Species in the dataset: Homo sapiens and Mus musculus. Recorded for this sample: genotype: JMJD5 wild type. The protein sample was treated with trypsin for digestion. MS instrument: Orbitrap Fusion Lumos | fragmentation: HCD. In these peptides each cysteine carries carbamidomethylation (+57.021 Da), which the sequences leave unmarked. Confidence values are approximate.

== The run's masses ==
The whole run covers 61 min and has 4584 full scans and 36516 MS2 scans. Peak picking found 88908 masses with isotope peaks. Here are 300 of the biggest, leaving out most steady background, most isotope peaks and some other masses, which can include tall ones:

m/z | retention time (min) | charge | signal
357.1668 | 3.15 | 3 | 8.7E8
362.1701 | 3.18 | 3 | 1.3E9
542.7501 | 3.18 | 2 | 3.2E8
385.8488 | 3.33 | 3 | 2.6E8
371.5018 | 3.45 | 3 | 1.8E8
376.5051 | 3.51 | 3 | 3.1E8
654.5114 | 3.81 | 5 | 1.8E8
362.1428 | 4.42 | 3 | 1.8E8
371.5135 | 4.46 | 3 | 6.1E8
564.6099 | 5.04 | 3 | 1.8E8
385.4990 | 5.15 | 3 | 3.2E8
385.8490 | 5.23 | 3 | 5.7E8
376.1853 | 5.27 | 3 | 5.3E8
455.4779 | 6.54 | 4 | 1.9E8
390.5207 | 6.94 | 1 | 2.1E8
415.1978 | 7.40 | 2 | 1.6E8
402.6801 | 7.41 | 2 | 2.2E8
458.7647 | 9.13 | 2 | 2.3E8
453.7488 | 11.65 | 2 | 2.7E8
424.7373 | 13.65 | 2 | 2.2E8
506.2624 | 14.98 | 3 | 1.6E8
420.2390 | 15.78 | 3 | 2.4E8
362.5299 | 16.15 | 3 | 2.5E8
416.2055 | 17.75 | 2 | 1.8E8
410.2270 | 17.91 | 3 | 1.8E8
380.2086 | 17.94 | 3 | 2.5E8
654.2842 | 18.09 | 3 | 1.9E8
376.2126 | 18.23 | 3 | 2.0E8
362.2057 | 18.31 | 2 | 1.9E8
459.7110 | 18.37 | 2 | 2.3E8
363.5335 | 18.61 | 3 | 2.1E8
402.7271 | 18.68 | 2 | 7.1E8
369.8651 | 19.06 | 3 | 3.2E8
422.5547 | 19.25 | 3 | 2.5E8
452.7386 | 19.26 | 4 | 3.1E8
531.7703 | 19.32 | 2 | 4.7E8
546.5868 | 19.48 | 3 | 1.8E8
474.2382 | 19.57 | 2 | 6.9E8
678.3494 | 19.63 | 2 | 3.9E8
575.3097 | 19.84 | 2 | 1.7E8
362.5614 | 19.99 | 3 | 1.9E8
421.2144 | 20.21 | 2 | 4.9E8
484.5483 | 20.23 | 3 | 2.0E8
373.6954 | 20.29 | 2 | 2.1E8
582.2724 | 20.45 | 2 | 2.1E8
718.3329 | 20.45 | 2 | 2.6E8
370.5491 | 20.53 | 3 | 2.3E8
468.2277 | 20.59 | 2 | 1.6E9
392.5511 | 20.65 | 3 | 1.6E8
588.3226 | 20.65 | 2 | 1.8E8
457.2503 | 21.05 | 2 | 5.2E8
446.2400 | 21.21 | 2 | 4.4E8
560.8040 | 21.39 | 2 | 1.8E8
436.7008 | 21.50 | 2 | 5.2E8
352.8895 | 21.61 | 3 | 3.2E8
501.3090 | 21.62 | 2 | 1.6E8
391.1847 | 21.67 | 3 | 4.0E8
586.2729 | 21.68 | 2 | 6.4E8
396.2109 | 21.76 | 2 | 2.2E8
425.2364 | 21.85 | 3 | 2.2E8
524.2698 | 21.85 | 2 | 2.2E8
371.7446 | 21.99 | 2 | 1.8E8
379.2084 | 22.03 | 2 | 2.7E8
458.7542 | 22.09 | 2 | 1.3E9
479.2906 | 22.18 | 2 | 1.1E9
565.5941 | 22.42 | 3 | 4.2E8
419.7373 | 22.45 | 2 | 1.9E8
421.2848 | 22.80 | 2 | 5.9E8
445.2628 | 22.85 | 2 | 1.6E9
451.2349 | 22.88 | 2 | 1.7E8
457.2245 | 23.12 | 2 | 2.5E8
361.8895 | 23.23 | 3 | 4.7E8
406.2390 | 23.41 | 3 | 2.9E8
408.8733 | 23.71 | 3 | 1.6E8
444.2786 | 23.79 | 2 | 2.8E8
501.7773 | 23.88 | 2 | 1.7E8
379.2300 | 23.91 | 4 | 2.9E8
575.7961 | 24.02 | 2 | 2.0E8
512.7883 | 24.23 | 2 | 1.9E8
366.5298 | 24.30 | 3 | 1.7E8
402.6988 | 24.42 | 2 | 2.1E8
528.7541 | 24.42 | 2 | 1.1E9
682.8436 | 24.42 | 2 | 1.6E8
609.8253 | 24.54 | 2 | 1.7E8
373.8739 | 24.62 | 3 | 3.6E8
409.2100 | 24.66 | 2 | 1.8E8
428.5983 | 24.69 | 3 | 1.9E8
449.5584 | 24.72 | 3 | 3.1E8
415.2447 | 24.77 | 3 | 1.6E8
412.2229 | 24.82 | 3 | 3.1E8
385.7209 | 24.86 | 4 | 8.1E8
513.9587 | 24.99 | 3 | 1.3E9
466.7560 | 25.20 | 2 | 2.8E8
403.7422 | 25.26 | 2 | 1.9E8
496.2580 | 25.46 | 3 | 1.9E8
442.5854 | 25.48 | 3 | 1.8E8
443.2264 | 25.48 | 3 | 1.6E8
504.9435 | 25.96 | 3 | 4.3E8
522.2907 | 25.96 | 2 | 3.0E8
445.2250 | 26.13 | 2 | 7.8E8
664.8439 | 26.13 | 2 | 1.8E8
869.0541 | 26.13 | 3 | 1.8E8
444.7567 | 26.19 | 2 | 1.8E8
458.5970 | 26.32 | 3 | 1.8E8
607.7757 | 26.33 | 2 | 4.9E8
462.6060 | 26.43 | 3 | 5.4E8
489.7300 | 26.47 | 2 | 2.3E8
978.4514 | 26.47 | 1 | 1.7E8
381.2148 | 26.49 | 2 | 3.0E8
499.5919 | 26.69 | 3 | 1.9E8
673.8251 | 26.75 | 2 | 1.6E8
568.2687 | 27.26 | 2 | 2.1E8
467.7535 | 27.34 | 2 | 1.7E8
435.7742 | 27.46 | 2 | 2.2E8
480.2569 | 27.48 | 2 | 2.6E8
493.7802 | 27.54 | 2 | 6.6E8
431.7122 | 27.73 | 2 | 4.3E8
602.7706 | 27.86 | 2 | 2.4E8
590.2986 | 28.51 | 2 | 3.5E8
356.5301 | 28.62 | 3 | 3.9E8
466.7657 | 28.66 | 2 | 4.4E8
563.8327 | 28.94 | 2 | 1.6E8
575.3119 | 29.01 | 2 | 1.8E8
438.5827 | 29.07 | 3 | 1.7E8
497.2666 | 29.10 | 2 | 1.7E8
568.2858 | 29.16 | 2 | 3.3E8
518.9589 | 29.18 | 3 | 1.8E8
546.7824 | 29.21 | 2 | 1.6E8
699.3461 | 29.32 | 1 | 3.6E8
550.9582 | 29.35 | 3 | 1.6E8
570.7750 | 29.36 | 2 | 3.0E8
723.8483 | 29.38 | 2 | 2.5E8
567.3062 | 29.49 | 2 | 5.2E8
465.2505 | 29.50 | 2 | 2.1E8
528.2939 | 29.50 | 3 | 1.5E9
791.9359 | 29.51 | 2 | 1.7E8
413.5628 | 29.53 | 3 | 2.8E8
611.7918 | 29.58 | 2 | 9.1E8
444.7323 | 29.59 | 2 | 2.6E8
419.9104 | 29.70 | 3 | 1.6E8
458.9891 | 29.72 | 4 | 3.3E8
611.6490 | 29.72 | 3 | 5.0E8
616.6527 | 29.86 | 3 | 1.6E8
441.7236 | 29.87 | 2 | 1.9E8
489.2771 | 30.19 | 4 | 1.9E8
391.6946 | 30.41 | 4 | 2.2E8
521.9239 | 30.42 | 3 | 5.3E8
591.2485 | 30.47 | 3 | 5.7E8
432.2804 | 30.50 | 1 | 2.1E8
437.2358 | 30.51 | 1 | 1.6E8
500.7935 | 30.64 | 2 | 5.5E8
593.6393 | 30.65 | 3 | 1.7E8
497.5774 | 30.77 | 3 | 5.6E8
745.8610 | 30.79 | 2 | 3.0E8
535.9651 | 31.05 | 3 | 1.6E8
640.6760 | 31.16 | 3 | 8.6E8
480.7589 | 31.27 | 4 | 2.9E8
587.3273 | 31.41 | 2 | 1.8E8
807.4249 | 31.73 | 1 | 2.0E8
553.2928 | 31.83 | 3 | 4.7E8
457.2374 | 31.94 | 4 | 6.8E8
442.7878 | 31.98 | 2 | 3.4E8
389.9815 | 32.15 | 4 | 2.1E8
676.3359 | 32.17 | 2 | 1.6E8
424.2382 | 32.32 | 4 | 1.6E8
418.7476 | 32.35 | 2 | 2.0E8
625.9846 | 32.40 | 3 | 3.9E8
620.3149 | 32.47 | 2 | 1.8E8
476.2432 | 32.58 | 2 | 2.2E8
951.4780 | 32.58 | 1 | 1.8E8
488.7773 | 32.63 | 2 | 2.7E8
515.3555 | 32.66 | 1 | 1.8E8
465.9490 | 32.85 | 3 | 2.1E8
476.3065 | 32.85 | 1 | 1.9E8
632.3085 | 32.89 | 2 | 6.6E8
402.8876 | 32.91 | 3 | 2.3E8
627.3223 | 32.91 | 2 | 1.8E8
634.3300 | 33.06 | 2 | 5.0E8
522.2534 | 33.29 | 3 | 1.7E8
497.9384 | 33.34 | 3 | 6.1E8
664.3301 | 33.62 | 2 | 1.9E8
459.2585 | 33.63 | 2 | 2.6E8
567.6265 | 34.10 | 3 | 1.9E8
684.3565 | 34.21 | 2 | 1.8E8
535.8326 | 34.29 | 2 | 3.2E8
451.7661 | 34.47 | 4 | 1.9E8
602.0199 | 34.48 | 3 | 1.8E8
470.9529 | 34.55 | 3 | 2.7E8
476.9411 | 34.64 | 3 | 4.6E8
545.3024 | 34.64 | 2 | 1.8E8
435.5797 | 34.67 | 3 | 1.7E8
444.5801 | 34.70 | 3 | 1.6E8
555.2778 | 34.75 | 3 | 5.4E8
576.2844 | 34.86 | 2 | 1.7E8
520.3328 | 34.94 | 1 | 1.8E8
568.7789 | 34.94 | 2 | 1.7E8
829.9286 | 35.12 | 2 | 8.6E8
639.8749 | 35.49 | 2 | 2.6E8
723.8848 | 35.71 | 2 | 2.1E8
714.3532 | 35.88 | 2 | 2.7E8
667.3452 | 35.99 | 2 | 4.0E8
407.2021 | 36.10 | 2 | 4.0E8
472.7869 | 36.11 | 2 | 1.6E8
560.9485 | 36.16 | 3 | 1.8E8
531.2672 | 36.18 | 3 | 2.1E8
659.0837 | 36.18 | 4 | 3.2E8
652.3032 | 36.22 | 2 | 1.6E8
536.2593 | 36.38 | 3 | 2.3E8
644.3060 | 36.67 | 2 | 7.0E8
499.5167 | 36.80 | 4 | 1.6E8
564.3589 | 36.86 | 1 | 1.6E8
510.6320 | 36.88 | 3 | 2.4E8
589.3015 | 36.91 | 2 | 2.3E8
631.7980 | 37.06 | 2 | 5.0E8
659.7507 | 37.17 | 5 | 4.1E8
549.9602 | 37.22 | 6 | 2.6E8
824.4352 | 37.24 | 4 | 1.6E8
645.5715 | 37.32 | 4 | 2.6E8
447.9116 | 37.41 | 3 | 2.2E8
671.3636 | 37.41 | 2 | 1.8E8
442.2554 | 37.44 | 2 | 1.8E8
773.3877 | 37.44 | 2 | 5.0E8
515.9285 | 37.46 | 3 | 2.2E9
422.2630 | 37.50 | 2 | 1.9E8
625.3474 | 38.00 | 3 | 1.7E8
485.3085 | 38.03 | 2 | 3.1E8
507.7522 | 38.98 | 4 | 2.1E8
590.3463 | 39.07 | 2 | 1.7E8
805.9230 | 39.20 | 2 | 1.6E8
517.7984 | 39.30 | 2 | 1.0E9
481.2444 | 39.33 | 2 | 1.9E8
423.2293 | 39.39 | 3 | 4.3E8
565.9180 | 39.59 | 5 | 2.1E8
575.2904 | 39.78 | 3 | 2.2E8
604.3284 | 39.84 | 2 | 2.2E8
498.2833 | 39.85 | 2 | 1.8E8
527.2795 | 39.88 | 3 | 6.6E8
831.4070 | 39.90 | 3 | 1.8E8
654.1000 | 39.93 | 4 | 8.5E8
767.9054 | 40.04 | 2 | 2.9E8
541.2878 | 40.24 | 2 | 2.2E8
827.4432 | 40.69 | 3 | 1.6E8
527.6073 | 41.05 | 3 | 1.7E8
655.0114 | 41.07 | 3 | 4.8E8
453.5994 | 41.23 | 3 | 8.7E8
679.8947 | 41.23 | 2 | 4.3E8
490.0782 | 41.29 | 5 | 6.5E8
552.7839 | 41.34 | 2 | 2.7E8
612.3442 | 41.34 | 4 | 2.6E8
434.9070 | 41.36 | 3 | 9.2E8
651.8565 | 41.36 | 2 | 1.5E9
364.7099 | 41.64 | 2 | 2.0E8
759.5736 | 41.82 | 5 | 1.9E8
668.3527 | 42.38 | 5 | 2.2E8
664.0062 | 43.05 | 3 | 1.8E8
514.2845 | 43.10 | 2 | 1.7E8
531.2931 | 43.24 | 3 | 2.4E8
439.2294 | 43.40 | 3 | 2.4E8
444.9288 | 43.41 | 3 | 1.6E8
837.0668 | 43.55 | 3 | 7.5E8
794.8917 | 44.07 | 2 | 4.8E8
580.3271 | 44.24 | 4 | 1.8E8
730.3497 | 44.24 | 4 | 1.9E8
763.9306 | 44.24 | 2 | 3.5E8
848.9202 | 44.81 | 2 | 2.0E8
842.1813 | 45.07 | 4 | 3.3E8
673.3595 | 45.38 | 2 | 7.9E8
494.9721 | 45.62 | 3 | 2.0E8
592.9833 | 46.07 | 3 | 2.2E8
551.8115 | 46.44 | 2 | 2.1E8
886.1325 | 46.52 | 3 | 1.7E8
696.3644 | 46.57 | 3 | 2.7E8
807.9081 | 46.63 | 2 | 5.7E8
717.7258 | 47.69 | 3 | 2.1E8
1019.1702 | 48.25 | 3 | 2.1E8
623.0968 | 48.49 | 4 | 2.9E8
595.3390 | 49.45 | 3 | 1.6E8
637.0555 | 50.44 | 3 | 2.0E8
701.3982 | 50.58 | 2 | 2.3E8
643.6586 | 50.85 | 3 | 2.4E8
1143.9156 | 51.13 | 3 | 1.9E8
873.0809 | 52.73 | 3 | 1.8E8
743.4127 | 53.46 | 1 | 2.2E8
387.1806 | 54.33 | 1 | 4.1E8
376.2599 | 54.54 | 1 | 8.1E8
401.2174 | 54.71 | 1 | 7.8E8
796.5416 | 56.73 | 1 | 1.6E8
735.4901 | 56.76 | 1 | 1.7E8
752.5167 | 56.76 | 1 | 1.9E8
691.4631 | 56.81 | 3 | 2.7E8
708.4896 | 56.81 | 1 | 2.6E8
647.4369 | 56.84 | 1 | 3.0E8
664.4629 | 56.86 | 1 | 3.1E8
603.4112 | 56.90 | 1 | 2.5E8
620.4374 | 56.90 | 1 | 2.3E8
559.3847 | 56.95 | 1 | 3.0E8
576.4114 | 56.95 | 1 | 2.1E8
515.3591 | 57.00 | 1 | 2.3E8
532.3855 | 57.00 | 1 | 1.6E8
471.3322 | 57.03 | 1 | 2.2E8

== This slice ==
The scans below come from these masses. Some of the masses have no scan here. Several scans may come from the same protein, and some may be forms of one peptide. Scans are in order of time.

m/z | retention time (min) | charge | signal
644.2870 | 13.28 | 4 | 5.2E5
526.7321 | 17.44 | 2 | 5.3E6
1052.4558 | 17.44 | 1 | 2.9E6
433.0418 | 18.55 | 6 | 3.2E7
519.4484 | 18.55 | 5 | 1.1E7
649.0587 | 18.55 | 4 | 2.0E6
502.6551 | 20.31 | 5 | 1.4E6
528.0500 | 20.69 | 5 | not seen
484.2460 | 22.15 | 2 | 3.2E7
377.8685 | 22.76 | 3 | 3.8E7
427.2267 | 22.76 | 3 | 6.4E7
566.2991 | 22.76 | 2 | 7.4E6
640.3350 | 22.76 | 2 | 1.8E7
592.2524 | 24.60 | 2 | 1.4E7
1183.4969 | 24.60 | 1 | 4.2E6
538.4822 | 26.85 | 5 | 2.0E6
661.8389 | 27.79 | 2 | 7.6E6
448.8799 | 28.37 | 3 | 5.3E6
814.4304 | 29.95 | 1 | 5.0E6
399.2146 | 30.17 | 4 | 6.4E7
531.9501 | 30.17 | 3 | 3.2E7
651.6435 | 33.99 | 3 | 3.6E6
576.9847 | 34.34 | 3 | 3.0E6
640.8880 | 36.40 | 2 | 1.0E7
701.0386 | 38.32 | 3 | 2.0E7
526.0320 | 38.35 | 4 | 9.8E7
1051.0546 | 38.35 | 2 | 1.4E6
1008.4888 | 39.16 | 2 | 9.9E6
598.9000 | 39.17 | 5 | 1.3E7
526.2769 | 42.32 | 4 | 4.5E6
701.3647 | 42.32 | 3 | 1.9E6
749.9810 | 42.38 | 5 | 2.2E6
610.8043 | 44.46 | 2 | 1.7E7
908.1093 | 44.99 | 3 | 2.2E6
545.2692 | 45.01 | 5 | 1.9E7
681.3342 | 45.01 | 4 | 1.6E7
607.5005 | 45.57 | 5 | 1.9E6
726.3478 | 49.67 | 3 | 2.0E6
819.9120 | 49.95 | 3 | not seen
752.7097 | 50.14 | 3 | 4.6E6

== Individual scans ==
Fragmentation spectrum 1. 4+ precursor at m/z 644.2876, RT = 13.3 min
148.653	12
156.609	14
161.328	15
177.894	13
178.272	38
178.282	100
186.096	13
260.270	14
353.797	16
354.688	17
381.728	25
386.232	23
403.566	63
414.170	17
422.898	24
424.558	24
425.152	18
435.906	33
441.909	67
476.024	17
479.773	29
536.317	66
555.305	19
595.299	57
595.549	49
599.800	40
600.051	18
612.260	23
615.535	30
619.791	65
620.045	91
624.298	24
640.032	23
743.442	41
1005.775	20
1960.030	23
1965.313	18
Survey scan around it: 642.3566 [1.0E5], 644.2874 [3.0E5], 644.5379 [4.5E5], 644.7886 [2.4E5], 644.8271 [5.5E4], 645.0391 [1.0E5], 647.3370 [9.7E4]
Rank 1: unassigned

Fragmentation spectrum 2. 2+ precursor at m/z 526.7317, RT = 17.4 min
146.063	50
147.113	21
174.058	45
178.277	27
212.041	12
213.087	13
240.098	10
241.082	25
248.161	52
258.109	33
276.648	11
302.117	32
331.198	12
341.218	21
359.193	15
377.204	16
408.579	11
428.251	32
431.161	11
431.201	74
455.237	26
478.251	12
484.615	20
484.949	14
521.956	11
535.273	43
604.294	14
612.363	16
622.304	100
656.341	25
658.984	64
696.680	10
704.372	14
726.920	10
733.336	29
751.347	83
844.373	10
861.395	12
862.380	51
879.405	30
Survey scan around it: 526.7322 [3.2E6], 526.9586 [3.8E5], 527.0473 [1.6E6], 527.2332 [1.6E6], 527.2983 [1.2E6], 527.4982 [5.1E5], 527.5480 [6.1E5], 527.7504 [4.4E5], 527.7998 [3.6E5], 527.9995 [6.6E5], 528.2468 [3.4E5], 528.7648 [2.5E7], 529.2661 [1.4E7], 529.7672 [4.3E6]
Rank 1: [+42.0106]-MQESGTETK (prob. 99%)
Peak annotations: 147.113 (y1) | 248.161 (y2) | 377.204 (y3) | 478.251 (y4) | 535.273 (y5) | 622.304 (y6) | 751.347 (y7) | 879.405 (y8) | 174.058 (b1) | 302.117 (b2) | 431.161 (b3) | 359.193 (y3-H2O) | 604.294 (y6-H2O) | 733.336 (y7-H2O) | 861.395 (y8-H2O) | 862.380 (y8-NH3) | 431.201 (y8-H2O^2) | 146.063 (a1) | 240.098 (int(QE-H2O)) | 258.109 (int(QE))

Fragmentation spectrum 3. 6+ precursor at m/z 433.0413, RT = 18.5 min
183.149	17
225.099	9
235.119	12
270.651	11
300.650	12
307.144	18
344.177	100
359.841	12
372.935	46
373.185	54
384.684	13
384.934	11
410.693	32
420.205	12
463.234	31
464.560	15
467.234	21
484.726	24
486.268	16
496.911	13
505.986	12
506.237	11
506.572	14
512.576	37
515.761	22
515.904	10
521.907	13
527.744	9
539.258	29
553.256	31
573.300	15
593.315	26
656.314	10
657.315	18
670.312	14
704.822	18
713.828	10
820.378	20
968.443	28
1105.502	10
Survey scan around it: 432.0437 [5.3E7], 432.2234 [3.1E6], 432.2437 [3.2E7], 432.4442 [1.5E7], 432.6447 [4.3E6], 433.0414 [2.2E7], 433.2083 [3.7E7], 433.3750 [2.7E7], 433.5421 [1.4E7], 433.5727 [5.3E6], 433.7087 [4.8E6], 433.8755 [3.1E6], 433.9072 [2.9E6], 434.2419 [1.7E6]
Rank 1: RESLSHEEHPHSHPLYGHGVCK (prob. 99%)
Peak annotations: 307.144 (y2) | 463.234 (y4) | 300.650 (y5^2) | 657.315 (y6) | 820.378 (y7) | 410.693 (y7^2) | 467.234 (y8^2) | 515.761 (y9^2) | 344.177 (y9^3) | 464.560 (y12^3) | 496.911 (y13^3) | 373.185 (b3) | 486.268 (b4) | 573.300 (b5) | 420.205 (b7^2) | 968.443 (b8) | 484.726 (b8^2) | 1105.502 (b9) | 553.256 (b9^2) | 670.312 (b11^2) | 713.828 (b12^2) | 521.907 (b13^3) | 704.822 (b12-H2O^2) | 225.099 (int(SH)) | 235.119 (int(HP))

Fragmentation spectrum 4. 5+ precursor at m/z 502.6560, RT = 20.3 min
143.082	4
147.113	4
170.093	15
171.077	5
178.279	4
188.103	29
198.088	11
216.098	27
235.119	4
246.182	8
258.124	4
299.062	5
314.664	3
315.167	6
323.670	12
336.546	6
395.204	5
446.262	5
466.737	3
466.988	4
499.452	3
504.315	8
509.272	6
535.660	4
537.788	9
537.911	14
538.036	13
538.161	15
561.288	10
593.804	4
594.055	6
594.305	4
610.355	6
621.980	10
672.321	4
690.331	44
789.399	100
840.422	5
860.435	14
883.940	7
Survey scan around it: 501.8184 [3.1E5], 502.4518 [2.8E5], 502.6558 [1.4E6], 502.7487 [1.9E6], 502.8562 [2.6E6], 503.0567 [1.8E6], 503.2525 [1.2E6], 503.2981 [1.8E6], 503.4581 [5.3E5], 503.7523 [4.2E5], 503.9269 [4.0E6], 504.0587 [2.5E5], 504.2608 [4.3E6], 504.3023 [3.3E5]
Rank 1: HPAKPDPSGECNPDLRLRGHQK (prob. 90%)
Peak annotations: 147.113 (y1) | 504.315 (y8^2) | 336.546 (y8^3) | 610.355 (y10^2) | 840.422 (y14^2) | 883.940 (y15^2) | 621.980 (y16^3) | 235.119 (b2) | 323.670 (b6^2) | 395.204 (y3-NH3) | 314.664 (b6-H2O^2)

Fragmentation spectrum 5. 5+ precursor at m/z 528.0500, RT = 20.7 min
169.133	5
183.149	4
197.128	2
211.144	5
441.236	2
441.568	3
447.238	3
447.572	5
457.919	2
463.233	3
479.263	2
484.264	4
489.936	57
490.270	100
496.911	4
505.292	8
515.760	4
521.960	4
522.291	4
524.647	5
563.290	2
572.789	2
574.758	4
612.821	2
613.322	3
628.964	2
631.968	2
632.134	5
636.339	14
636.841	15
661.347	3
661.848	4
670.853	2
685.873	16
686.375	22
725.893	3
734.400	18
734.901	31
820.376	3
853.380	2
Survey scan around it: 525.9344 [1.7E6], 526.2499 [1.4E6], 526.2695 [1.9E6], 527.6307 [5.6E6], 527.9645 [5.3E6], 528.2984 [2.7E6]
Rank 1: unidentified

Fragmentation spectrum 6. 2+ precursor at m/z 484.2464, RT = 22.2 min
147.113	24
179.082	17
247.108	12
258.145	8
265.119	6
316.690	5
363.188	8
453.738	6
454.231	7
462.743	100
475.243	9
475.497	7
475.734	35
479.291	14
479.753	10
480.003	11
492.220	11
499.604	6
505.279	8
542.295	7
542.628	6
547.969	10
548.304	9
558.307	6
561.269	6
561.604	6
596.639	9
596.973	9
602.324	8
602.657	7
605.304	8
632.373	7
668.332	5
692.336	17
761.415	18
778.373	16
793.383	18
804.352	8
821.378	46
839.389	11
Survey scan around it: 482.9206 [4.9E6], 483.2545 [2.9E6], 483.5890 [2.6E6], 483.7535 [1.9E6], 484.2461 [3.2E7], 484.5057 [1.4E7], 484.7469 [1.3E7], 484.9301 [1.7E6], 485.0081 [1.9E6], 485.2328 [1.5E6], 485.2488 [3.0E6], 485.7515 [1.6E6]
Rank 1: [+43.0058]-YERISEK (prob. 85%)
Peak annotations: 147.113 (y1) | 363.188 (y3) | 632.373 (y5) | 316.690 (y5^2) | 761.415 (y6) | 492.220 (b3) | 605.304 (b4) | 692.336 (b5) | 821.378 (b6) | 258.145 (y2-H2O) | 804.352 (b6-NH3) | 179.082 (a1) | 793.383 (a6) | 475.243 (parent-H2O^2) | 475.734 (parent-NH3^2)

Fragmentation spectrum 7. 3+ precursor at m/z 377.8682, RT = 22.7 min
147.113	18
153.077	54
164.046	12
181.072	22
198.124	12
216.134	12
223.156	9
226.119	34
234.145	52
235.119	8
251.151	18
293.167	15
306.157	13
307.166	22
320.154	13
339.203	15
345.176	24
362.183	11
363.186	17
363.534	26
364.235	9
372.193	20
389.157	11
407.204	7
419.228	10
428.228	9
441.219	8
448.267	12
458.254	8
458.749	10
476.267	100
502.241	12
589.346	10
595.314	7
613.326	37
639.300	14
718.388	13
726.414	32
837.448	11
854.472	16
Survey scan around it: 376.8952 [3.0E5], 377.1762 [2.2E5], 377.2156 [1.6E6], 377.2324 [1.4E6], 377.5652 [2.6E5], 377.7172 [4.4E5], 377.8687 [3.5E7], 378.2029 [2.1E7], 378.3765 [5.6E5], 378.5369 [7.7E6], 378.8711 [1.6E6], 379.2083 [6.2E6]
Rank 1: [+43.0058]-HPQLHIESK (prob. 85%)
Peak annotations: 147.113 (y1) | 234.145 (y2) | 363.186 (y3) | 476.267 (y4) | 613.326 (y5) | 307.166 (y5^2) | 726.414 (y6) | 854.472 (y7) | 181.072 (b1) | 216.134 (y2-H2O) | 345.176 (y3-H2O) | 458.254 (y4-H2O) | 595.314 (y5-H2O) | 837.448 (y7-NH3) | 419.228 (y7-NH3^2) | 389.157 (b3-NH3) | 502.241 (b4-NH3) | 639.300 (b5-NH3) | 320.154 (b5-NH3^2) | 441.219 (b7-NH3^2) | 153.077 (a1) | 372.193 (parent-NH3^3) | 198.124 (int(PQ-CO)) | 223.156 (int(LH-CO)) | 226.119 (int(PQ)) | 251.151 (int(LH)) | 339.203 (int(PQL)) | 364.235 (int(LHI)) | 589.346 (int(PQLHI)) | 718.388 (int(PQLHIE))

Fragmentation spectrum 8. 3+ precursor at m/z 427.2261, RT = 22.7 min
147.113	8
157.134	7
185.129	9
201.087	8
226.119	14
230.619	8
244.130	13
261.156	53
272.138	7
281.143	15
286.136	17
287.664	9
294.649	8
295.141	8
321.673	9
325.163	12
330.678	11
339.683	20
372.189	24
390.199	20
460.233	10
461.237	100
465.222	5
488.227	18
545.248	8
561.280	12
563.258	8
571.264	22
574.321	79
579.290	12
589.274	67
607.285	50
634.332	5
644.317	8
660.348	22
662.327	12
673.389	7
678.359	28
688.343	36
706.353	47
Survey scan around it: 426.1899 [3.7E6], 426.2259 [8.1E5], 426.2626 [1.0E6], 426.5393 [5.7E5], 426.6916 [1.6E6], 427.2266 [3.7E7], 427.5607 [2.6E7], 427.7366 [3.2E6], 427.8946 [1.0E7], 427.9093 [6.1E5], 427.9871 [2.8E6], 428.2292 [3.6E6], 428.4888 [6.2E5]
Rank 1: EGRYTVLAENK (prob. 99%)
Peak annotations: 147.113 (y1) | 261.156 (y2) | 390.199 (y3) | 461.237 (y4) | 574.321 (y5) | 287.664 (y5^2) | 673.389 (y6) | 607.285 (b5) | 706.353 (b6) | 244.130 (y2-NH3) | 372.189 (y3-H2O) | 325.163 (b3-H2O) | 488.227 (b4-H2O) | 589.274 (b5-H2O) | 295.141 (b5-H2O^2) | 688.343 (b6-H2O) | 579.290 (a5) | 678.359 (a6) | 157.134 (int(LA-CO)) | 185.129 (int(LA)) | 201.087 (int(AE))

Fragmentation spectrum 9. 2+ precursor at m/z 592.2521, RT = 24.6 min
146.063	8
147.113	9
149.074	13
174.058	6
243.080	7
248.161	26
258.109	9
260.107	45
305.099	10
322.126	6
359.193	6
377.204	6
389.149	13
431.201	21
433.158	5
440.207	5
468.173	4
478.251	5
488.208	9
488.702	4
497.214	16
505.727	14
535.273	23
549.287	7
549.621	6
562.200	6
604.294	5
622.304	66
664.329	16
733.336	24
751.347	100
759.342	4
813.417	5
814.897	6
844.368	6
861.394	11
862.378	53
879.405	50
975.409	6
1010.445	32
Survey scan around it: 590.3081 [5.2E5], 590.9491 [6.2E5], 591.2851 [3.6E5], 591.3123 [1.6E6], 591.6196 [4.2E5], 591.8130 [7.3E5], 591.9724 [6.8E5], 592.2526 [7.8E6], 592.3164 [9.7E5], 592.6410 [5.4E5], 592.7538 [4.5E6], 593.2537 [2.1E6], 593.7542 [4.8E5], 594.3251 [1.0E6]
Relative to scan 2, the neutral mass is about 131.04 Da heavier. The peaks in common include that scan's y1, y2, y3, y4, y5, y6, y7 and y8. Shifted by that mass: that scan's b2 to 433.158 (b3 here), b3 to 562.200 (b4 here).
Rank 1: [+42.0106]-MMQESGTETK (prob. 99%)
Peak annotations: 147.113 (y1) | 248.161 (y2) | 377.204 (y3) | 478.251 (y4) | 535.273 (y5) | 622.304 (y6) | 751.347 (y7) | 879.405 (y8) | 440.207 (y8^2) | 1010.445 (y9) | 505.727 (y9^2) | 174.058 (b1) | 305.099 (b2) | 433.158 (b3) | 562.200 (b4) | 359.193 (y3-H2O) | 604.294 (y6-H2O) | 733.336 (y7-H2O) | 861.394 (y8-H2O) | 862.378 (y8-NH3) | 431.201 (y8-H2O^2) | 497.214 (y9-NH3^2) | 146.063 (a1) | 258.109 (int(QE)) | 260.107 (int(MQ)) | 389.149 (int(MQE))

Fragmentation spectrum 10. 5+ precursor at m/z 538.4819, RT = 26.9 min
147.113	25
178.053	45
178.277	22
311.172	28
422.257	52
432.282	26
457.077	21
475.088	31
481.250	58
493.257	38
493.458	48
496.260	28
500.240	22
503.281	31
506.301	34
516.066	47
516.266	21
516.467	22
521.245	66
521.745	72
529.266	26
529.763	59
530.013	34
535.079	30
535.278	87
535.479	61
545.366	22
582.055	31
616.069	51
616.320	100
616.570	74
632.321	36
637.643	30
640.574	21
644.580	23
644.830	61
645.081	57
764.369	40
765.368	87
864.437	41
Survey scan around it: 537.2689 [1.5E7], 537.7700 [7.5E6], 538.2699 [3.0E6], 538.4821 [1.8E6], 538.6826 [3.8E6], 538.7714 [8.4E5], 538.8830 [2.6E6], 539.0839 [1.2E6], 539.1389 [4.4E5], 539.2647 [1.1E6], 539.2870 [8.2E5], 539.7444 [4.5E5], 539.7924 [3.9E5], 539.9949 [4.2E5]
Rank 1: INHEGEVNRARYMPQNPHIIATK (prob. 60%)
Peak annotations: 147.113 (y1) | 432.282 (y4) | 545.366 (y5) | 535.079 (parent-NH3^5) | 535.278 (parent-NH3^5 isotope) | 535.479 (parent-NH3^5 2nd isotope)

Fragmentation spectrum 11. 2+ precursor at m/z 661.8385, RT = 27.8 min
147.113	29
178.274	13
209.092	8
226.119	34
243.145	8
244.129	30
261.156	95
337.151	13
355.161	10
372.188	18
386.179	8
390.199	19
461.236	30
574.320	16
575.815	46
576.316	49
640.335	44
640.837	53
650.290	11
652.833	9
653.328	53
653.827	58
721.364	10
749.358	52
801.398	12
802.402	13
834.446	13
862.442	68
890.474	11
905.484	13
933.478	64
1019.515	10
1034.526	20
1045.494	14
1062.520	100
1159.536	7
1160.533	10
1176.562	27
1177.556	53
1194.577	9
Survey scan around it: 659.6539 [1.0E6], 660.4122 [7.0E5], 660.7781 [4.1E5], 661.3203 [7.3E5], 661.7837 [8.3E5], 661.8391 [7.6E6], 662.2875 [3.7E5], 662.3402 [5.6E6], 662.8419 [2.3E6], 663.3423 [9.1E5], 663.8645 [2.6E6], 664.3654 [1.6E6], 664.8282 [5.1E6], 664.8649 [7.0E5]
Compared with scan 8, this peptide measures about 43.01 Da heavier. Recurring here: that scan's y1, y2, y3, y4 and y5. Shifted by that mass: scan 8's b5 to 650.290, b6 to 749.358.
Rank 1: [+43.0058]-EGRYTVLAENK (prob. 85%)
Peak annotations: 147.113 (y1) | 261.156 (y2) | 390.199 (y3) | 461.236 (y4) | 574.320 (y5) | 575.815 (y10^2) | 386.179 (b3) | 650.290 (b5) | 749.358 (b6) | 862.442 (b7) | 933.478 (b8) | 1062.520 (b9) | 1176.562 (b10) | 243.145 (y2-H2O) | 244.129 (y2-NH3) | 372.188 (y3-H2O) | 1045.494 (b9-NH3) | 1159.536 (b10-NH3) | 721.364 (a6) | 834.446 (a7) | 905.484 (a8) | 1034.526 (a9) | 652.833 (parent-H2O^2) | 653.328 (parent-NH3^2) | 576.316 (y10^2 isotope) | 653.827 (parent-NH3^2 isotope) | 1160.533 (b10-NH3 isotope)

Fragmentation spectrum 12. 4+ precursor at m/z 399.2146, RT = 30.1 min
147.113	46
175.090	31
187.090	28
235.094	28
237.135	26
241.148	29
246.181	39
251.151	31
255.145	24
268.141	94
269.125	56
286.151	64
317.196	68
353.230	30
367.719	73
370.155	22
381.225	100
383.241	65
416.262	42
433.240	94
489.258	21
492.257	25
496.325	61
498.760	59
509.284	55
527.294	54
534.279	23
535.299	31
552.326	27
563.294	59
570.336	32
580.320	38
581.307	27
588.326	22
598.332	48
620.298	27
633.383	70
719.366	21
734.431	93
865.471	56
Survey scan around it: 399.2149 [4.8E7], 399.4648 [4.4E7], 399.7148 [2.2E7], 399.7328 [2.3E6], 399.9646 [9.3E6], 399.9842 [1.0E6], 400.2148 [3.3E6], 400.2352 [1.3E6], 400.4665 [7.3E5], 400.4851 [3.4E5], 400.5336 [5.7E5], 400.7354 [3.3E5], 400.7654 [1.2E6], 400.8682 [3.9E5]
Rank 1: ERLQAMMTHLHVK (prob. 99%)
Peak annotations: 147.113 (y1) | 246.181 (y2) | 383.241 (y3) | 496.325 (y4) | 633.383 (y5) | 317.196 (y5^2) | 734.431 (y6) | 367.719 (y6^2) | 865.471 (y7) | 433.240 (y7^2) | 498.760 (y8^2) | 534.279 (y9^2) | 286.151 (b2) | 527.294 (b4) | 598.332 (b5) | 268.141 (b2-H2O) | 269.125 (b2-NH3) | 381.225 (b3-H2O) | 509.284 (b4-H2O) | 255.145 (b4-H2O^2) | 580.320 (b5-H2O) | 581.307 (b5-NH3) | 570.336 (a5) | 237.135 (int(HV)) | 251.151 (int(HL)) | 370.155 (int(MTH)) | 489.258 (int(THLH))

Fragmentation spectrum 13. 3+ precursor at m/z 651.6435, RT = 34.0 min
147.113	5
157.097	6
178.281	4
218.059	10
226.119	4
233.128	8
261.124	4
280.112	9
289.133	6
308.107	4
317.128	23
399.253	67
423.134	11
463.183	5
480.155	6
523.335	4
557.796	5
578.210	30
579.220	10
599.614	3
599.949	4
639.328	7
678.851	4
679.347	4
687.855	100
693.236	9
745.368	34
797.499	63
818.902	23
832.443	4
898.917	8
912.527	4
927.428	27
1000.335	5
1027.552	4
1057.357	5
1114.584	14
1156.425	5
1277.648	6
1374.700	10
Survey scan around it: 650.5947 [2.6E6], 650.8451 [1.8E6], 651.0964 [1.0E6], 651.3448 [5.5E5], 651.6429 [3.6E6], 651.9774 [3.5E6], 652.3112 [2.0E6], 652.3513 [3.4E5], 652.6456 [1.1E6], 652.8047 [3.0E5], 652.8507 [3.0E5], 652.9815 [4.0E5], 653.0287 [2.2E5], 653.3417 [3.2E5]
Rank 1: VGCFDPYSDDPRLGVQK (prob. 99%)
Peak annotations: 147.113 (y1) | 797.499 (y7) | 399.253 (y7^2) | 912.527 (y8) | 1027.552 (y9) | 1114.584 (y10) | 557.796 (y10^2) | 1277.648 (y11) | 639.328 (y11^2) | 1374.700 (y12) | 687.855 (y12^2) | 745.368 (y13^2) | 818.902 (y14^2) | 898.917 (y15^2) | 599.614 (y15^3) | 927.428 (y16^2) | 157.097 (b2) | 317.128 (b3) | 579.220 (b5) | 1156.425 (b10) | 678.851 (y12-H2O^2) | 679.347 (y12-NH3^2) | 289.133 (a3) | 218.059 (int(GC)) | 233.128 (int(PY-CO)) | 261.124 (int(PY)) | 280.112 (int(CF-CO)) | 308.107 (int(CF)) | 423.134 (int(CFD)) | 463.183 (int(DPYS)) | 480.155 (int(GCFD)) | 523.335 (int(PRLGV)) | 578.210 (int(PYSDD)) | 599.949 (y15^3 isotope)

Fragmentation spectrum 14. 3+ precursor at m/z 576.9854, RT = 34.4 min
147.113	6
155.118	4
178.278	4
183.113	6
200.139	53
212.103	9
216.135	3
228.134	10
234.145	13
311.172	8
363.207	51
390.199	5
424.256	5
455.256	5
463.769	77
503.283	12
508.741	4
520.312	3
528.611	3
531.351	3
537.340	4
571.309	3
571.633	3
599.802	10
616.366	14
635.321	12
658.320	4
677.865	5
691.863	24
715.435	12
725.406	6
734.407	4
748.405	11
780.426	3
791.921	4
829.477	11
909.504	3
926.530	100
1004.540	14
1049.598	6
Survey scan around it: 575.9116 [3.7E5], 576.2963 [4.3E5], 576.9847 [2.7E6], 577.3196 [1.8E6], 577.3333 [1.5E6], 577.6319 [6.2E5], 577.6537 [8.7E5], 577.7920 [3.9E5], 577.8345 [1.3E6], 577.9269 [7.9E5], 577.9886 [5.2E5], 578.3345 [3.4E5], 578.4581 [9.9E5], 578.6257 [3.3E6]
Rank 1: RSLRPDPNFDALISK (prob. 90%)
Peak annotations: 147.113 (y1) | 234.145 (y2) | 531.351 (y5) | 1004.540 (y9) | 725.406 (b6) | 363.207 (b6^2) | 599.802 (b10^2) | 635.321 (b11^2) | 691.863 (b12^2) | 748.405 (b13^2) | 791.921 (b14^2) | 216.135 (y2-H2O) | 677.865 (y12-H2O^2) | 734.407 (y13-H2O^2) | 571.309 (parent-NH3^3) | 658.320 (int(PNFDAL))
Looks chimeric with: NLPNVIINEK, 2+, precursor 577.33. Ions: 228.134 (b2) | 390.199 (y3) | 503.283 (y4) | 616.366 (y5) | 715.435 (y6) | 829.477 (y7) | 926.530 (y8)

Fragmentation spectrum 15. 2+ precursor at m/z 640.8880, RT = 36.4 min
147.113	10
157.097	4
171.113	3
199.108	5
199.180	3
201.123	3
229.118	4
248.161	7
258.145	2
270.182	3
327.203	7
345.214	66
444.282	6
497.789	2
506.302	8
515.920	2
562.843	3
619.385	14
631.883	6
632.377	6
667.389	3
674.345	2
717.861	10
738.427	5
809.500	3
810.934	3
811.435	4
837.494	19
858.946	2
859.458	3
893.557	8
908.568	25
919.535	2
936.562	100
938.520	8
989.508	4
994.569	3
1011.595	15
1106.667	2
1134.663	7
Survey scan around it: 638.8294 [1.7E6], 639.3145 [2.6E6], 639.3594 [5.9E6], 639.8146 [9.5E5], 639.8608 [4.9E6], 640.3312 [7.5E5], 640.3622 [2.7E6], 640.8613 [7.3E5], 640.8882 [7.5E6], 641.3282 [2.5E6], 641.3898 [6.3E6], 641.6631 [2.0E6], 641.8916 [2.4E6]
Rank 1: [+43.0058]-LIPRNTVVPTK (prob. 85%)
Peak annotations: 147.113 (y1) | 248.161 (y2) | 345.214 (y3) | 444.282 (y4) | 1011.595 (y9) | 506.302 (y9^2) | 562.843 (y10^2) | 157.097 (b1) | 270.182 (b2) | 738.427 (b6) | 837.494 (b7) | 936.562 (b8) | 1134.663 (b10) | 327.203 (y3-H2O) | 994.569 (y9-NH3) | 497.789 (y9-NH3^2) | 1106.667 (y10-H2O) | 919.535 (b8-NH3) | 809.500 (a7) | 908.568 (a8) | 631.883 (parent-H2O^2) | 632.377 (parent-NH3^2) | 171.113 (int(PT-CO)) | 199.108 (int(PT)) | 201.123 (int(TV)) | 667.389 (int(PRNTVV))

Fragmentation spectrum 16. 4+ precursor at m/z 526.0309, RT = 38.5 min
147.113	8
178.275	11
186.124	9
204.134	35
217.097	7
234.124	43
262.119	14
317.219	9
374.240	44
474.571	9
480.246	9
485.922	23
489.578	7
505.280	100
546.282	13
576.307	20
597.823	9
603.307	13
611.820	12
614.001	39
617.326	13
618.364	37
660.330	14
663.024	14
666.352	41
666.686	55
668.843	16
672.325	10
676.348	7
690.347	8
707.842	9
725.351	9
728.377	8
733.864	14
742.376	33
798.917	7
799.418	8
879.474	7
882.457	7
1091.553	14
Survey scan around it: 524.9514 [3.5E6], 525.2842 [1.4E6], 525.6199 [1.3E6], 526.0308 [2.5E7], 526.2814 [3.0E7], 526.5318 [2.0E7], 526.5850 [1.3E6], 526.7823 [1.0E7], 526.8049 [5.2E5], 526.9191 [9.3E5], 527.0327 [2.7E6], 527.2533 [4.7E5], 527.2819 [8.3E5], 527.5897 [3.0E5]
Rank 1: NFIHRDVKPDNFLMGLGK (prob. 99%)
Peak annotations: 147.113 (y1) | 204.134 (y2) | 317.219 (y3) | 374.240 (y4) | 505.280 (y5) | 618.364 (y6) | 879.474 (y8) | 1091.553 (y10) | 546.282 (y10^2) | 576.307 (y15^3) | 614.001 (y16^3) | 663.024 (y17^3) | 262.119 (b2) | 882.457 (b7) | 611.820 (b10^2) | 668.843 (b11^2) | 742.376 (b12^2) | 798.917 (b13^2) | 186.124 (y2-H2O) | 603.307 (b10-NH3^2) | 660.330 (b11-NH3^2) | 733.864 (b12-NH3^2) | 234.124 (a2) | 799.418 (b13^2 isotope)

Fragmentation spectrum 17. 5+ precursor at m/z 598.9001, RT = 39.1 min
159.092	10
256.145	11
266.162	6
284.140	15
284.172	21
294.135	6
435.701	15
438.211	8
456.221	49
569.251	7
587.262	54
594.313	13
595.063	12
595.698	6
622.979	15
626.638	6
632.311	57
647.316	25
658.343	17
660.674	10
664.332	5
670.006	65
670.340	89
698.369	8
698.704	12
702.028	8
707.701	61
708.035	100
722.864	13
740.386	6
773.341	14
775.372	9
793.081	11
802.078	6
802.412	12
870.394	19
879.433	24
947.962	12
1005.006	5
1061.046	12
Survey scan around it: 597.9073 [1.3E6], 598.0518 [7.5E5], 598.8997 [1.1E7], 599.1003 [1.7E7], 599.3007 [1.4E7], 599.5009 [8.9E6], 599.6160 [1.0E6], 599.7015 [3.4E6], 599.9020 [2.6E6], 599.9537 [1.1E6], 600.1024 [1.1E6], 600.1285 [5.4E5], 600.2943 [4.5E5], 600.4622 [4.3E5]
Rank 1: LFRDDERALAQEQGQHLIPWMGDHK (prob. 99%)
Peak annotations: 284.172 (y2) | 456.221 (y4) | 587.262 (y5) | 294.135 (y5^2) | 773.341 (y6) | 870.394 (y7) | 435.701 (y7^2) | 647.316 (b5) | 594.313 (b10^2) | 658.343 (b11^2) | 722.864 (b12^2) | 879.433 (b15^2) | 947.962 (b16^2) | 632.311 (b16^3) | 670.006 (b17^3) | 1061.046 (b18^2) | 707.701 (b18^3) | 802.078 (b20^3) | 266.162 (y2-H2O) | 438.211 (y4-H2O) | 569.251 (y5-H2O) | 256.145 (int(PW-CO)) | 284.140 (int(PW)) | 159.092 (Imm-W) | 670.340 (b17^3 isotope) | 708.035 (b18^3 isotope) | 802.412 (b20^3 isotope)

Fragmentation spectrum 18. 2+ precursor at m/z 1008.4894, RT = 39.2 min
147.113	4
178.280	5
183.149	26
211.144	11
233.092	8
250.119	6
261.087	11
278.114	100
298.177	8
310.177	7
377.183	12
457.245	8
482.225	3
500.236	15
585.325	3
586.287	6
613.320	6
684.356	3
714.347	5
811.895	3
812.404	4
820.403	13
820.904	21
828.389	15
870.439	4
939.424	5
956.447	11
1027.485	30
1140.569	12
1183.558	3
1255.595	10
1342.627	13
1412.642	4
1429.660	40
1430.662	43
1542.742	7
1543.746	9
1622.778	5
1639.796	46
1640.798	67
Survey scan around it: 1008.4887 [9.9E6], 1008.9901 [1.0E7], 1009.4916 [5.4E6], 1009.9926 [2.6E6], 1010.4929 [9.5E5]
Rank 1: YNVPISSDIAQNQEFYK (prob. 99%)
Peak annotations: 147.113 (y1) | 310.177 (y2) | 457.245 (y3) | 586.287 (y4) | 714.347 (y5) | 828.389 (y6) | 956.447 (y7) | 1027.485 (y8) | 1140.569 (y9) | 1255.595 (y10) | 1342.627 (y11) | 1429.660 (y12) | 1542.742 (y13) | 1639.796 (y14) | 820.403 (y14^2) | 278.114 (b2) | 377.183 (b3) | 939.424 (y7-NH3) | 1412.642 (y12-NH3) | 1622.778 (y14-NH3) | 811.895 (y14-NH3^2) | 261.087 (b2-NH3) | 250.119 (a2) | 183.149 (int(PI-CO)) | 211.144 (int(PI)) | 298.177 (int(PIS)) | 500.236 (int(PISSD)) | 613.320 (int(PISSDI)) | 812.404 (y14-NH3^2 isotope) | 820.904 (y14^2 isotope) | 1430.662 (y12 isotope) | 1543.746 (y13 isotope) | 1640.798 (y14 isotope)

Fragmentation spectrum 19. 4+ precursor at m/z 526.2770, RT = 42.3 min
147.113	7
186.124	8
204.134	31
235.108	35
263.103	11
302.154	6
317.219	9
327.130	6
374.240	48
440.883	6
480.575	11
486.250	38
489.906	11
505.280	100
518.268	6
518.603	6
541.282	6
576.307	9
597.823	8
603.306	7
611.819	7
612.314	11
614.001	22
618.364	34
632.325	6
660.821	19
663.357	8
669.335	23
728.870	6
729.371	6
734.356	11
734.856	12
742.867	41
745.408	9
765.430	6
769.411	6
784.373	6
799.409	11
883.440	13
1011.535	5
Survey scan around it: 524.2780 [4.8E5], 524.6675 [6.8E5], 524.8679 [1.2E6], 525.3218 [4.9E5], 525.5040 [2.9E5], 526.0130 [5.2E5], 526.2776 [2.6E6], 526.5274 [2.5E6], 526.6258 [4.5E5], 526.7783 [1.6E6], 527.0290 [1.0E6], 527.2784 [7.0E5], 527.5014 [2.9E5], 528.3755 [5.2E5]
Relative to scan 16, the neutral mass is about 0.98 Da heavier. The peaks in common include scan 16's y1, y2, y3, y4, y5, y6, y15^3 and y16^3. Moved by the same mass, divided by the ion's charge: scan 16's b2 to 263.103, b7 to 883.440, b10^2 to 612.314, b12^2 to 742.867, b13^2 to 799.409.
Rank 1: N[+0.9840]FIHRDVKPDNFLMGLGK (prob. 95%)
Peak annotations: 147.113 (y1) | 204.134 (y2) | 317.219 (y3) | 374.240 (y4) | 505.280 (y5) | 618.364 (y6) | 765.430 (y7) | 576.307 (y15^3) | 614.001 (y16^3) | 263.103 (b2) | 784.373 (b6) | 883.440 (b7) | 1011.535 (b8) | 612.314 (b10^2) | 742.867 (b12^2) | 799.409 (b13^2) | 186.124 (y2-H2O) | 603.306 (b10-H2O^2) | 660.821 (b11-NH3^2) | 734.356 (b12-NH3^2) | 235.108 (a2) | 302.154 (int(LMG)) | 327.130 (int(PDN)) | 734.856 (b12-NH3^2 isotope)

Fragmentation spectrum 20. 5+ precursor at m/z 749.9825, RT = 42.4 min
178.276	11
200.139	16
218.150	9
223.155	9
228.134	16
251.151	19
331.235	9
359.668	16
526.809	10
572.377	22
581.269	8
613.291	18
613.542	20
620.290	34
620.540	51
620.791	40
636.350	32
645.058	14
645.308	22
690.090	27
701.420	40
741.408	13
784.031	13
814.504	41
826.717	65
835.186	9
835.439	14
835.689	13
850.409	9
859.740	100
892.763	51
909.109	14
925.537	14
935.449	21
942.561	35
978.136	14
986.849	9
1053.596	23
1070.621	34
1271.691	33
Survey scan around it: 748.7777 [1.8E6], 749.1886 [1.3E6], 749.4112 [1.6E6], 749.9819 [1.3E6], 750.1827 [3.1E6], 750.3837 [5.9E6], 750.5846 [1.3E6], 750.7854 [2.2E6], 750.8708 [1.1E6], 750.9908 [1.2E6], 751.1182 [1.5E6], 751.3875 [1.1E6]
Rank 1: HLNSEHALDDRSTAQCRVQMQVVQQLELQLAK (prob. 90%)
Peak annotations: 218.150 (y2) | 331.235 (y3) | 572.377 (y5) | 701.420 (y6) | 814.504 (y7) | 942.561 (y8) | 1070.621 (y9) | 251.151 (b2) | 581.269 (b5) | 359.668 (b6^2) | 784.031 (b20^3) | 826.717 (b21^3) | 859.740 (b22^3) | 892.763 (b23^3) | 935.449 (b24^3) | 978.136 (b25^3) | 200.139 (y2-H2O) | 925.537 (y8-NH3) | 1053.596 (y9-NH3) | 526.809 (y9-H2O^2) | 223.155 (a2) | 228.134 (int(LN))

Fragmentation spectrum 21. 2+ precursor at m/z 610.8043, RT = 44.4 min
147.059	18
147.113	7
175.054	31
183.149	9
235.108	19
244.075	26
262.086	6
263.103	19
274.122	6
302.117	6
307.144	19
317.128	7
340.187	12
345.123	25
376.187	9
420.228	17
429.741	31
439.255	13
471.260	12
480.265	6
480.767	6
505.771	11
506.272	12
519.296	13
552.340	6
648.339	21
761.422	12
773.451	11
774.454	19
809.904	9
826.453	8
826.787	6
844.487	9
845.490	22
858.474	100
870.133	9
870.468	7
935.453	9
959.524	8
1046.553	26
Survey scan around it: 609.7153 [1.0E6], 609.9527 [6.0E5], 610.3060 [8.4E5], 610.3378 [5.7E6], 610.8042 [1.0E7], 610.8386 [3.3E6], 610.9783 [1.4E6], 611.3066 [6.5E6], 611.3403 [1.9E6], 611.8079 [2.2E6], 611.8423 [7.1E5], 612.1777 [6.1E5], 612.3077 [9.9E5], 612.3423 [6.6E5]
Rank 1: [+43.0058]-MSTPIEVLCK (prob. 90%)
Peak annotations: 147.113 (y1) | 307.144 (y2) | 420.228 (y3) | 519.296 (y4) | 648.339 (y5) | 761.422 (y6) | 858.474 (y7) | 429.741 (y7^2) | 959.524 (y8) | 480.265 (y8^2) | 1046.553 (y9) | 175.054 (b1) | 262.086 (b2) | 471.260 (y8-H2O^2) | 244.075 (b2-H2O) | 345.123 (b3-H2O) | 147.059 (a1) | 274.122 (int(LC)) | 340.187 (int(PIE)) | 439.255 (int(PIEV)) | 552.340 (int(PIEVL)) | 480.767 (y8^2 isotope)

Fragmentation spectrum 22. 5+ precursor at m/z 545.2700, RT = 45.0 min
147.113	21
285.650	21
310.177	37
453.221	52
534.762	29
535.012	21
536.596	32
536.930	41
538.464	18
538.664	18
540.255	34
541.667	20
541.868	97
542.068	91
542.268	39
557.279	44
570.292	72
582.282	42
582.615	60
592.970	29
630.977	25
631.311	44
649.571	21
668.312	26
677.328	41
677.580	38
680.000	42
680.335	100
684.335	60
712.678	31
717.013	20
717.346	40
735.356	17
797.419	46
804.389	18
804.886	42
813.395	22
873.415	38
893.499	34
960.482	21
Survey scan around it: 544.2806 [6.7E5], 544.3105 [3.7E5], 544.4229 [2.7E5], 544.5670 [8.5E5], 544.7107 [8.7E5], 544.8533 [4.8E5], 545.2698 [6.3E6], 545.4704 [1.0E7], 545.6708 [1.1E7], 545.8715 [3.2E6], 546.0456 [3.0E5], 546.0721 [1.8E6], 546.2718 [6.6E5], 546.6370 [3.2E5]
Rank 1: QARNSQFDFLRFDHYLNPYYK (prob. 99%)
Peak annotations: 147.113 (y1) | 310.177 (y2) | 570.292 (y4) | 285.650 (y4^2) | 684.335 (y5) | 797.419 (y6) | 960.482 (y7) | 630.977 (y14^3) | 680.000 (y15^3) | 557.279 (b5) | 813.395 (b13^2) | 453.221 (b4-NH3) | 540.255 (b5-NH3) | 668.312 (b6-NH3) | 804.389 (b13-H2O^2) | 804.886 (b13-NH3^2) | 873.415 (b14-NH3^2) | 541.667 (parent-H2O^5) | 541.868 (parent-NH3^5) | 542.068 (parent-NH3^5 isotope) | 542.268 (parent-NH3^5 2nd isotope) | 631.311 (y14^3 isotope) | 680.335 (y15^3 isotope)

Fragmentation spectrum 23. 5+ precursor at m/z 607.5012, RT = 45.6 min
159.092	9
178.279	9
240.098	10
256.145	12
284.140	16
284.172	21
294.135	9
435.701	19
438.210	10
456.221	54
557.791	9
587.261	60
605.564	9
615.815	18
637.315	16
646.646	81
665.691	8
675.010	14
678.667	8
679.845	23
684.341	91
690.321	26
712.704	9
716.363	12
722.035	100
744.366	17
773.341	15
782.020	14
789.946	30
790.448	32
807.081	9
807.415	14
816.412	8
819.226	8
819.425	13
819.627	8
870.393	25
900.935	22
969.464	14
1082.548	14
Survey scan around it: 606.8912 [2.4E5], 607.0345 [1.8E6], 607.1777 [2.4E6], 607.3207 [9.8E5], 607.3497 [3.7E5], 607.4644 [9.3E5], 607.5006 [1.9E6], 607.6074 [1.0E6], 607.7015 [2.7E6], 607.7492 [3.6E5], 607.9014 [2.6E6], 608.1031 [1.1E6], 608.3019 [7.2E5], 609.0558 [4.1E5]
Relative to scan 17, this peptide measures about 43.01 Da heavier. Shared peaks include that scan's y2, y4, y5, y5^2, y6, y7 and y7^2. Shifted by that mass, divided by the ion's charge: that scan's b5 to 690.321, b10^2 to 615.815, b11^2 to 679.845, b12^2 to 744.366, b15^2 to 900.935.
Rank 1: [+43.0058]-LFRDDERALAQEQGQHLIPWMGDHK (prob. 80%)
Peak annotations: 284.172 (y2) | 456.221 (y4) | 587.261 (y5) | 294.135 (y5^2) | 773.341 (y6) | 870.393 (y7) | 435.701 (y7^2) | 690.321 (b5) | 615.815 (b10^2) | 679.845 (b11^2) | 744.366 (b12^2) | 900.935 (b15^2) | 969.464 (b16^2) | 646.646 (b16^3) | 684.341 (b17^3) | 1082.548 (b18^2) | 722.035 (b18^3) | 816.412 (b20^3) | 438.210 (y4-H2O) | 256.145 (int(PW-CO)) | 284.140 (int(PW)) | 159.092 (Imm-W)

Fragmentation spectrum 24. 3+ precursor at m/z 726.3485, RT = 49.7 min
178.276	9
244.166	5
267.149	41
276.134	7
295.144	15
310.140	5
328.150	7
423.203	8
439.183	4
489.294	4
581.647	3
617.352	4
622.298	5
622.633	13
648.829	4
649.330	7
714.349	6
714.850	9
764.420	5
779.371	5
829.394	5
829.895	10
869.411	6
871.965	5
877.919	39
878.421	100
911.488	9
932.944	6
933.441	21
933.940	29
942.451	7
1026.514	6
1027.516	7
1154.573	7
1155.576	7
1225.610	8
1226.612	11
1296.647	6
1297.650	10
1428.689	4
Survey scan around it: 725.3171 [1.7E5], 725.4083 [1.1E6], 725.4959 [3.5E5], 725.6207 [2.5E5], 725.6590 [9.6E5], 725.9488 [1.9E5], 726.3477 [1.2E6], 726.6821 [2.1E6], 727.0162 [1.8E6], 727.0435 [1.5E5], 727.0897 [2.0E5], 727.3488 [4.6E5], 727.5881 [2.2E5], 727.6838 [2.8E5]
Rank 1: FFQPTEMAAQDFFQRWK (prob. 99%)
Peak annotations: 489.294 (y3) | 617.352 (y4) | 764.420 (y5) | 911.488 (y6) | 1026.514 (y7) | 1154.573 (y8) | 1225.610 (y9) | 1296.647 (y10) | 648.829 (y10^2) | 714.349 (y11^2) | 829.394 (y13^2) | 877.919 (y14^2) | 295.144 (b2) | 423.203 (b3) | 869.411 (y14-NH3^2) | 932.944 (y15-H2O^2) | 933.441 (y15-NH3^2) | 267.149 (a2) | 276.134 (int(FQ)) | 310.140 (int(PTE-H2O)) | 328.150 (int(PTE)) | 714.850 (y11^2 isotope) | 933.940 (y15-NH3^2 isotope) | 1027.516 (y7 isotope) | 1155.576 (y8 isotope) | 1226.612 (y9 isotope) | 1297.650 (y10 isotope)

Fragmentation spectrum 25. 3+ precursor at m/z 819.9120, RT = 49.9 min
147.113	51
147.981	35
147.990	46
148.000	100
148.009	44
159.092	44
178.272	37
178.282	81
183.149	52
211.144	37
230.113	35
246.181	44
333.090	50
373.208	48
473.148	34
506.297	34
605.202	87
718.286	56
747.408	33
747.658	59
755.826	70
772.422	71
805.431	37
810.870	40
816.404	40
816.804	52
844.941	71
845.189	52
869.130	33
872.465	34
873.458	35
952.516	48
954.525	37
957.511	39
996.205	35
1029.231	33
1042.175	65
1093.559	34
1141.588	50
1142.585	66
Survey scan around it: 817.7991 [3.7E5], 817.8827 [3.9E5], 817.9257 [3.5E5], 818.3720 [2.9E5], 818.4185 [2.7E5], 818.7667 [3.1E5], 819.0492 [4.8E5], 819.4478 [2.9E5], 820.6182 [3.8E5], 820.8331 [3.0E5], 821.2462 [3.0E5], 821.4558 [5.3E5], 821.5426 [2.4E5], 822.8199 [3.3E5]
Rank 1: unassigned

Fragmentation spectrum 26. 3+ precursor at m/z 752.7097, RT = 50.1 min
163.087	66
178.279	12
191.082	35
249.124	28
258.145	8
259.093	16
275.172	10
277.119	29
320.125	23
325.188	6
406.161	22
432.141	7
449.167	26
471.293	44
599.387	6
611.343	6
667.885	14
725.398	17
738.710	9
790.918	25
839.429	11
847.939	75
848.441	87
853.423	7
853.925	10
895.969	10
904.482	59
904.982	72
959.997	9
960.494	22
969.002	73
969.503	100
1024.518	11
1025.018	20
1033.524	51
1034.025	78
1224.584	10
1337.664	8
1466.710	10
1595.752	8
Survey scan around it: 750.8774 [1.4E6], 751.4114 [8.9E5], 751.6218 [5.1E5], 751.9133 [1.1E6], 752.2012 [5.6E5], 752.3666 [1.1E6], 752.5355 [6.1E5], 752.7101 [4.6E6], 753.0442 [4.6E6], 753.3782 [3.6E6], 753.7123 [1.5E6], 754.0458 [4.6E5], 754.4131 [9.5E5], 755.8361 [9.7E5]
Rank 1: [+43.0058]-FEELNMDLFRSTMKPVQK (prob. 85%)
Peak annotations: 275.172 (y2) | 471.293 (y4) | 599.387 (y5) | 611.343 (y10^2) | 667.885 (y11^2) | 725.398 (y12^2) | 790.918 (y13^2) | 847.939 (y14^2) | 904.482 (y15^2) | 969.002 (y16^2) | 1033.524 (y17^2) | 191.082 (b1) | 320.125 (b2) | 449.167 (b3) | 258.145 (y2-NH3) | 839.429 (y14-NH3^2) | 895.969 (y15-NH3^2) | 959.997 (y16-H2O^2) | 960.494 (y16-NH3^2) | 1024.518 (y17-H2O^2) | 1025.018 (y17-NH3^2) | 163.087 (a1) | 259.093 (int(EE)) | 325.188 (int(PVQ)) | 848.441 (y14^2 isotope) | 904.982 (y15^2 isotope) | 969.503 (y16^2 isotope) | 1034.025 (y17^2 isotope)

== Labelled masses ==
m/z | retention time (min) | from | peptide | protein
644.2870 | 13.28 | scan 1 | no label | -
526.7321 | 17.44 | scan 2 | [+42.0106]-MQESGTETK | FOXP1
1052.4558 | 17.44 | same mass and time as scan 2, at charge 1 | [+42.0106]-MQESGTETK | FOXP1
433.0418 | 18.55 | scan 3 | RESLSHEEHPHSHPLYGHGVCK | FOXP1
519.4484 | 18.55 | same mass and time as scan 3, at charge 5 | RESLSHEEHPHSHPLYGHGVCK | FOXP1
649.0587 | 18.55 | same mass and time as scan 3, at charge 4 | RESLSHEEHPHSHPLYGHGVCK | FOXP1
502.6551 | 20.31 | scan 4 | HPAKPDPSGECNPDLRLRGHQK | RBBP7
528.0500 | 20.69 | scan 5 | no label | -
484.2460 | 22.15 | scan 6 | [+43.0058]-YERISEK | CSNK1E (or a close relative)
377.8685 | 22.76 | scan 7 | [+43.0058]-HPQLHIESK | CSNK1E (or a close relative)
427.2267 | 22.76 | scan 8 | EGRYTVLAENK | SFSWAP
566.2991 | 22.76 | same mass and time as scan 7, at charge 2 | [+43.0058]-HPQLHIESK | CSNK1E (or a close relative)
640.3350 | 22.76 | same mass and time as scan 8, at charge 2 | EGRYTVLAENK | SFSWAP
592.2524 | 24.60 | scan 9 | [+42.0106]-MMQESGTETK | FOXP1
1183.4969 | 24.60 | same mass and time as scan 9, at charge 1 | [+42.0106]-MMQESGTETK | FOXP1
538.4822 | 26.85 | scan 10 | INHEGEVNRARYMPQNPHIIATK (uncertain) | RBBP7, if the peptide is right
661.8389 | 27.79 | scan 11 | [+43.0058]-EGRYTVLAENK | SFSWAP
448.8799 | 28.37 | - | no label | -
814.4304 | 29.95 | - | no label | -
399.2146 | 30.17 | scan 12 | ERLQAMMTHLHVK | FOXP1
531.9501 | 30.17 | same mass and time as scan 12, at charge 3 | ERLQAMMTHLHVK | FOXP1
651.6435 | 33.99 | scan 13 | VGCFDPYSDDPRLGVQK | LLGL1
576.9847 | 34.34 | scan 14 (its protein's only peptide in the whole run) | RSLRPDPNFDALISK | RING1 (or a close relative) (rests on one peptide)
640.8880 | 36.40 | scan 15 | [+43.0058]-LIPRNTVVPTK | HSPA5
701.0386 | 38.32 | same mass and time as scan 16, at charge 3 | NFIHRDVKPDNFLMGLGK | CSNK1E (or a close relative)
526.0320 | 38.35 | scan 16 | NFIHRDVKPDNFLMGLGK | CSNK1E (or a close relative)
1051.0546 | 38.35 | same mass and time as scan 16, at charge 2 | NFIHRDVKPDNFLMGLGK | CSNK1E (or a close relative)
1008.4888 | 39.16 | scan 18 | YNVPISSDIAQNQEFYK | a variant or close relative of FOXP1
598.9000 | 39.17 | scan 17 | LFRDDERALAQEQGQHLIPWMGDHK | SFSWAP
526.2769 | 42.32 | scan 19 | N[+0.9840]FIHRDVKPDNFLMGLGK | CSNK1E (or a close relative)
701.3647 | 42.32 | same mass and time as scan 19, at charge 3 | N[+0.9840]FIHRDVKPDNFLMGLGK | CSNK1E (or a close relative)
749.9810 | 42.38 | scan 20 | HLNSEHALDDRSTAQCRVQMQVVQQLELQLAK | FOXP1
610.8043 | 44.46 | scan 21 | [+43.0058]-MSTPIEVLCK | CSNK1E (or a close relative)
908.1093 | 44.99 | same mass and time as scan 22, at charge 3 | QARNSQFDFLRFDHYLNPYYK | SFSWAP
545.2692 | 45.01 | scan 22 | QARNSQFDFLRFDHYLNPYYK | SFSWAP
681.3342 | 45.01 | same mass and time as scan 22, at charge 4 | QARNSQFDFLRFDHYLNPYYK | SFSWAP
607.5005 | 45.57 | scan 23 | [+43.0058]-LFRDDERALAQEQGQHLIPWMGDHK (uncertain) | SFSWAP, if the peptide is right
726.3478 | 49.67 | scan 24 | FFQPTEMAAQDFFQRWK | AP2A1
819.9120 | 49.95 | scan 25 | no label | -
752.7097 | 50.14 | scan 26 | [+43.0058]-FEELNMDLFRSTMKPVQK | HSPA5

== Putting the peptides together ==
- Scans 2, 3, 9, 12, 18 and 20: 6 peptides of Forkhead box protein P1 (FOXP1, Q9H334) or of its close relatives.
- Scans 6, 7, 16, 19 and 21: 4 peptides of Casein kinase I isoform epsilon (CSNK1E, P49674). These scans cover residues 46-54, 123-140, 225-231 and 233-242 of its 416 residues. Each could also come from a close relative.
- Scans 8, 11, 17 and 22: 3 peptides of Splicing factor, suppressor of white-apricot homolog (SFSWAP, Q12872). These scans cover residues 44-68, 234-254 and 262-272 of its 951 residues. Scan 23 may belong here too.
- Scans 15 and 26: 2 peptides of Endoplasmic reticulum chaperone BiP (HSPA5, P11021). These scans cover residues 327-344 and 436-446 of its 654 residues.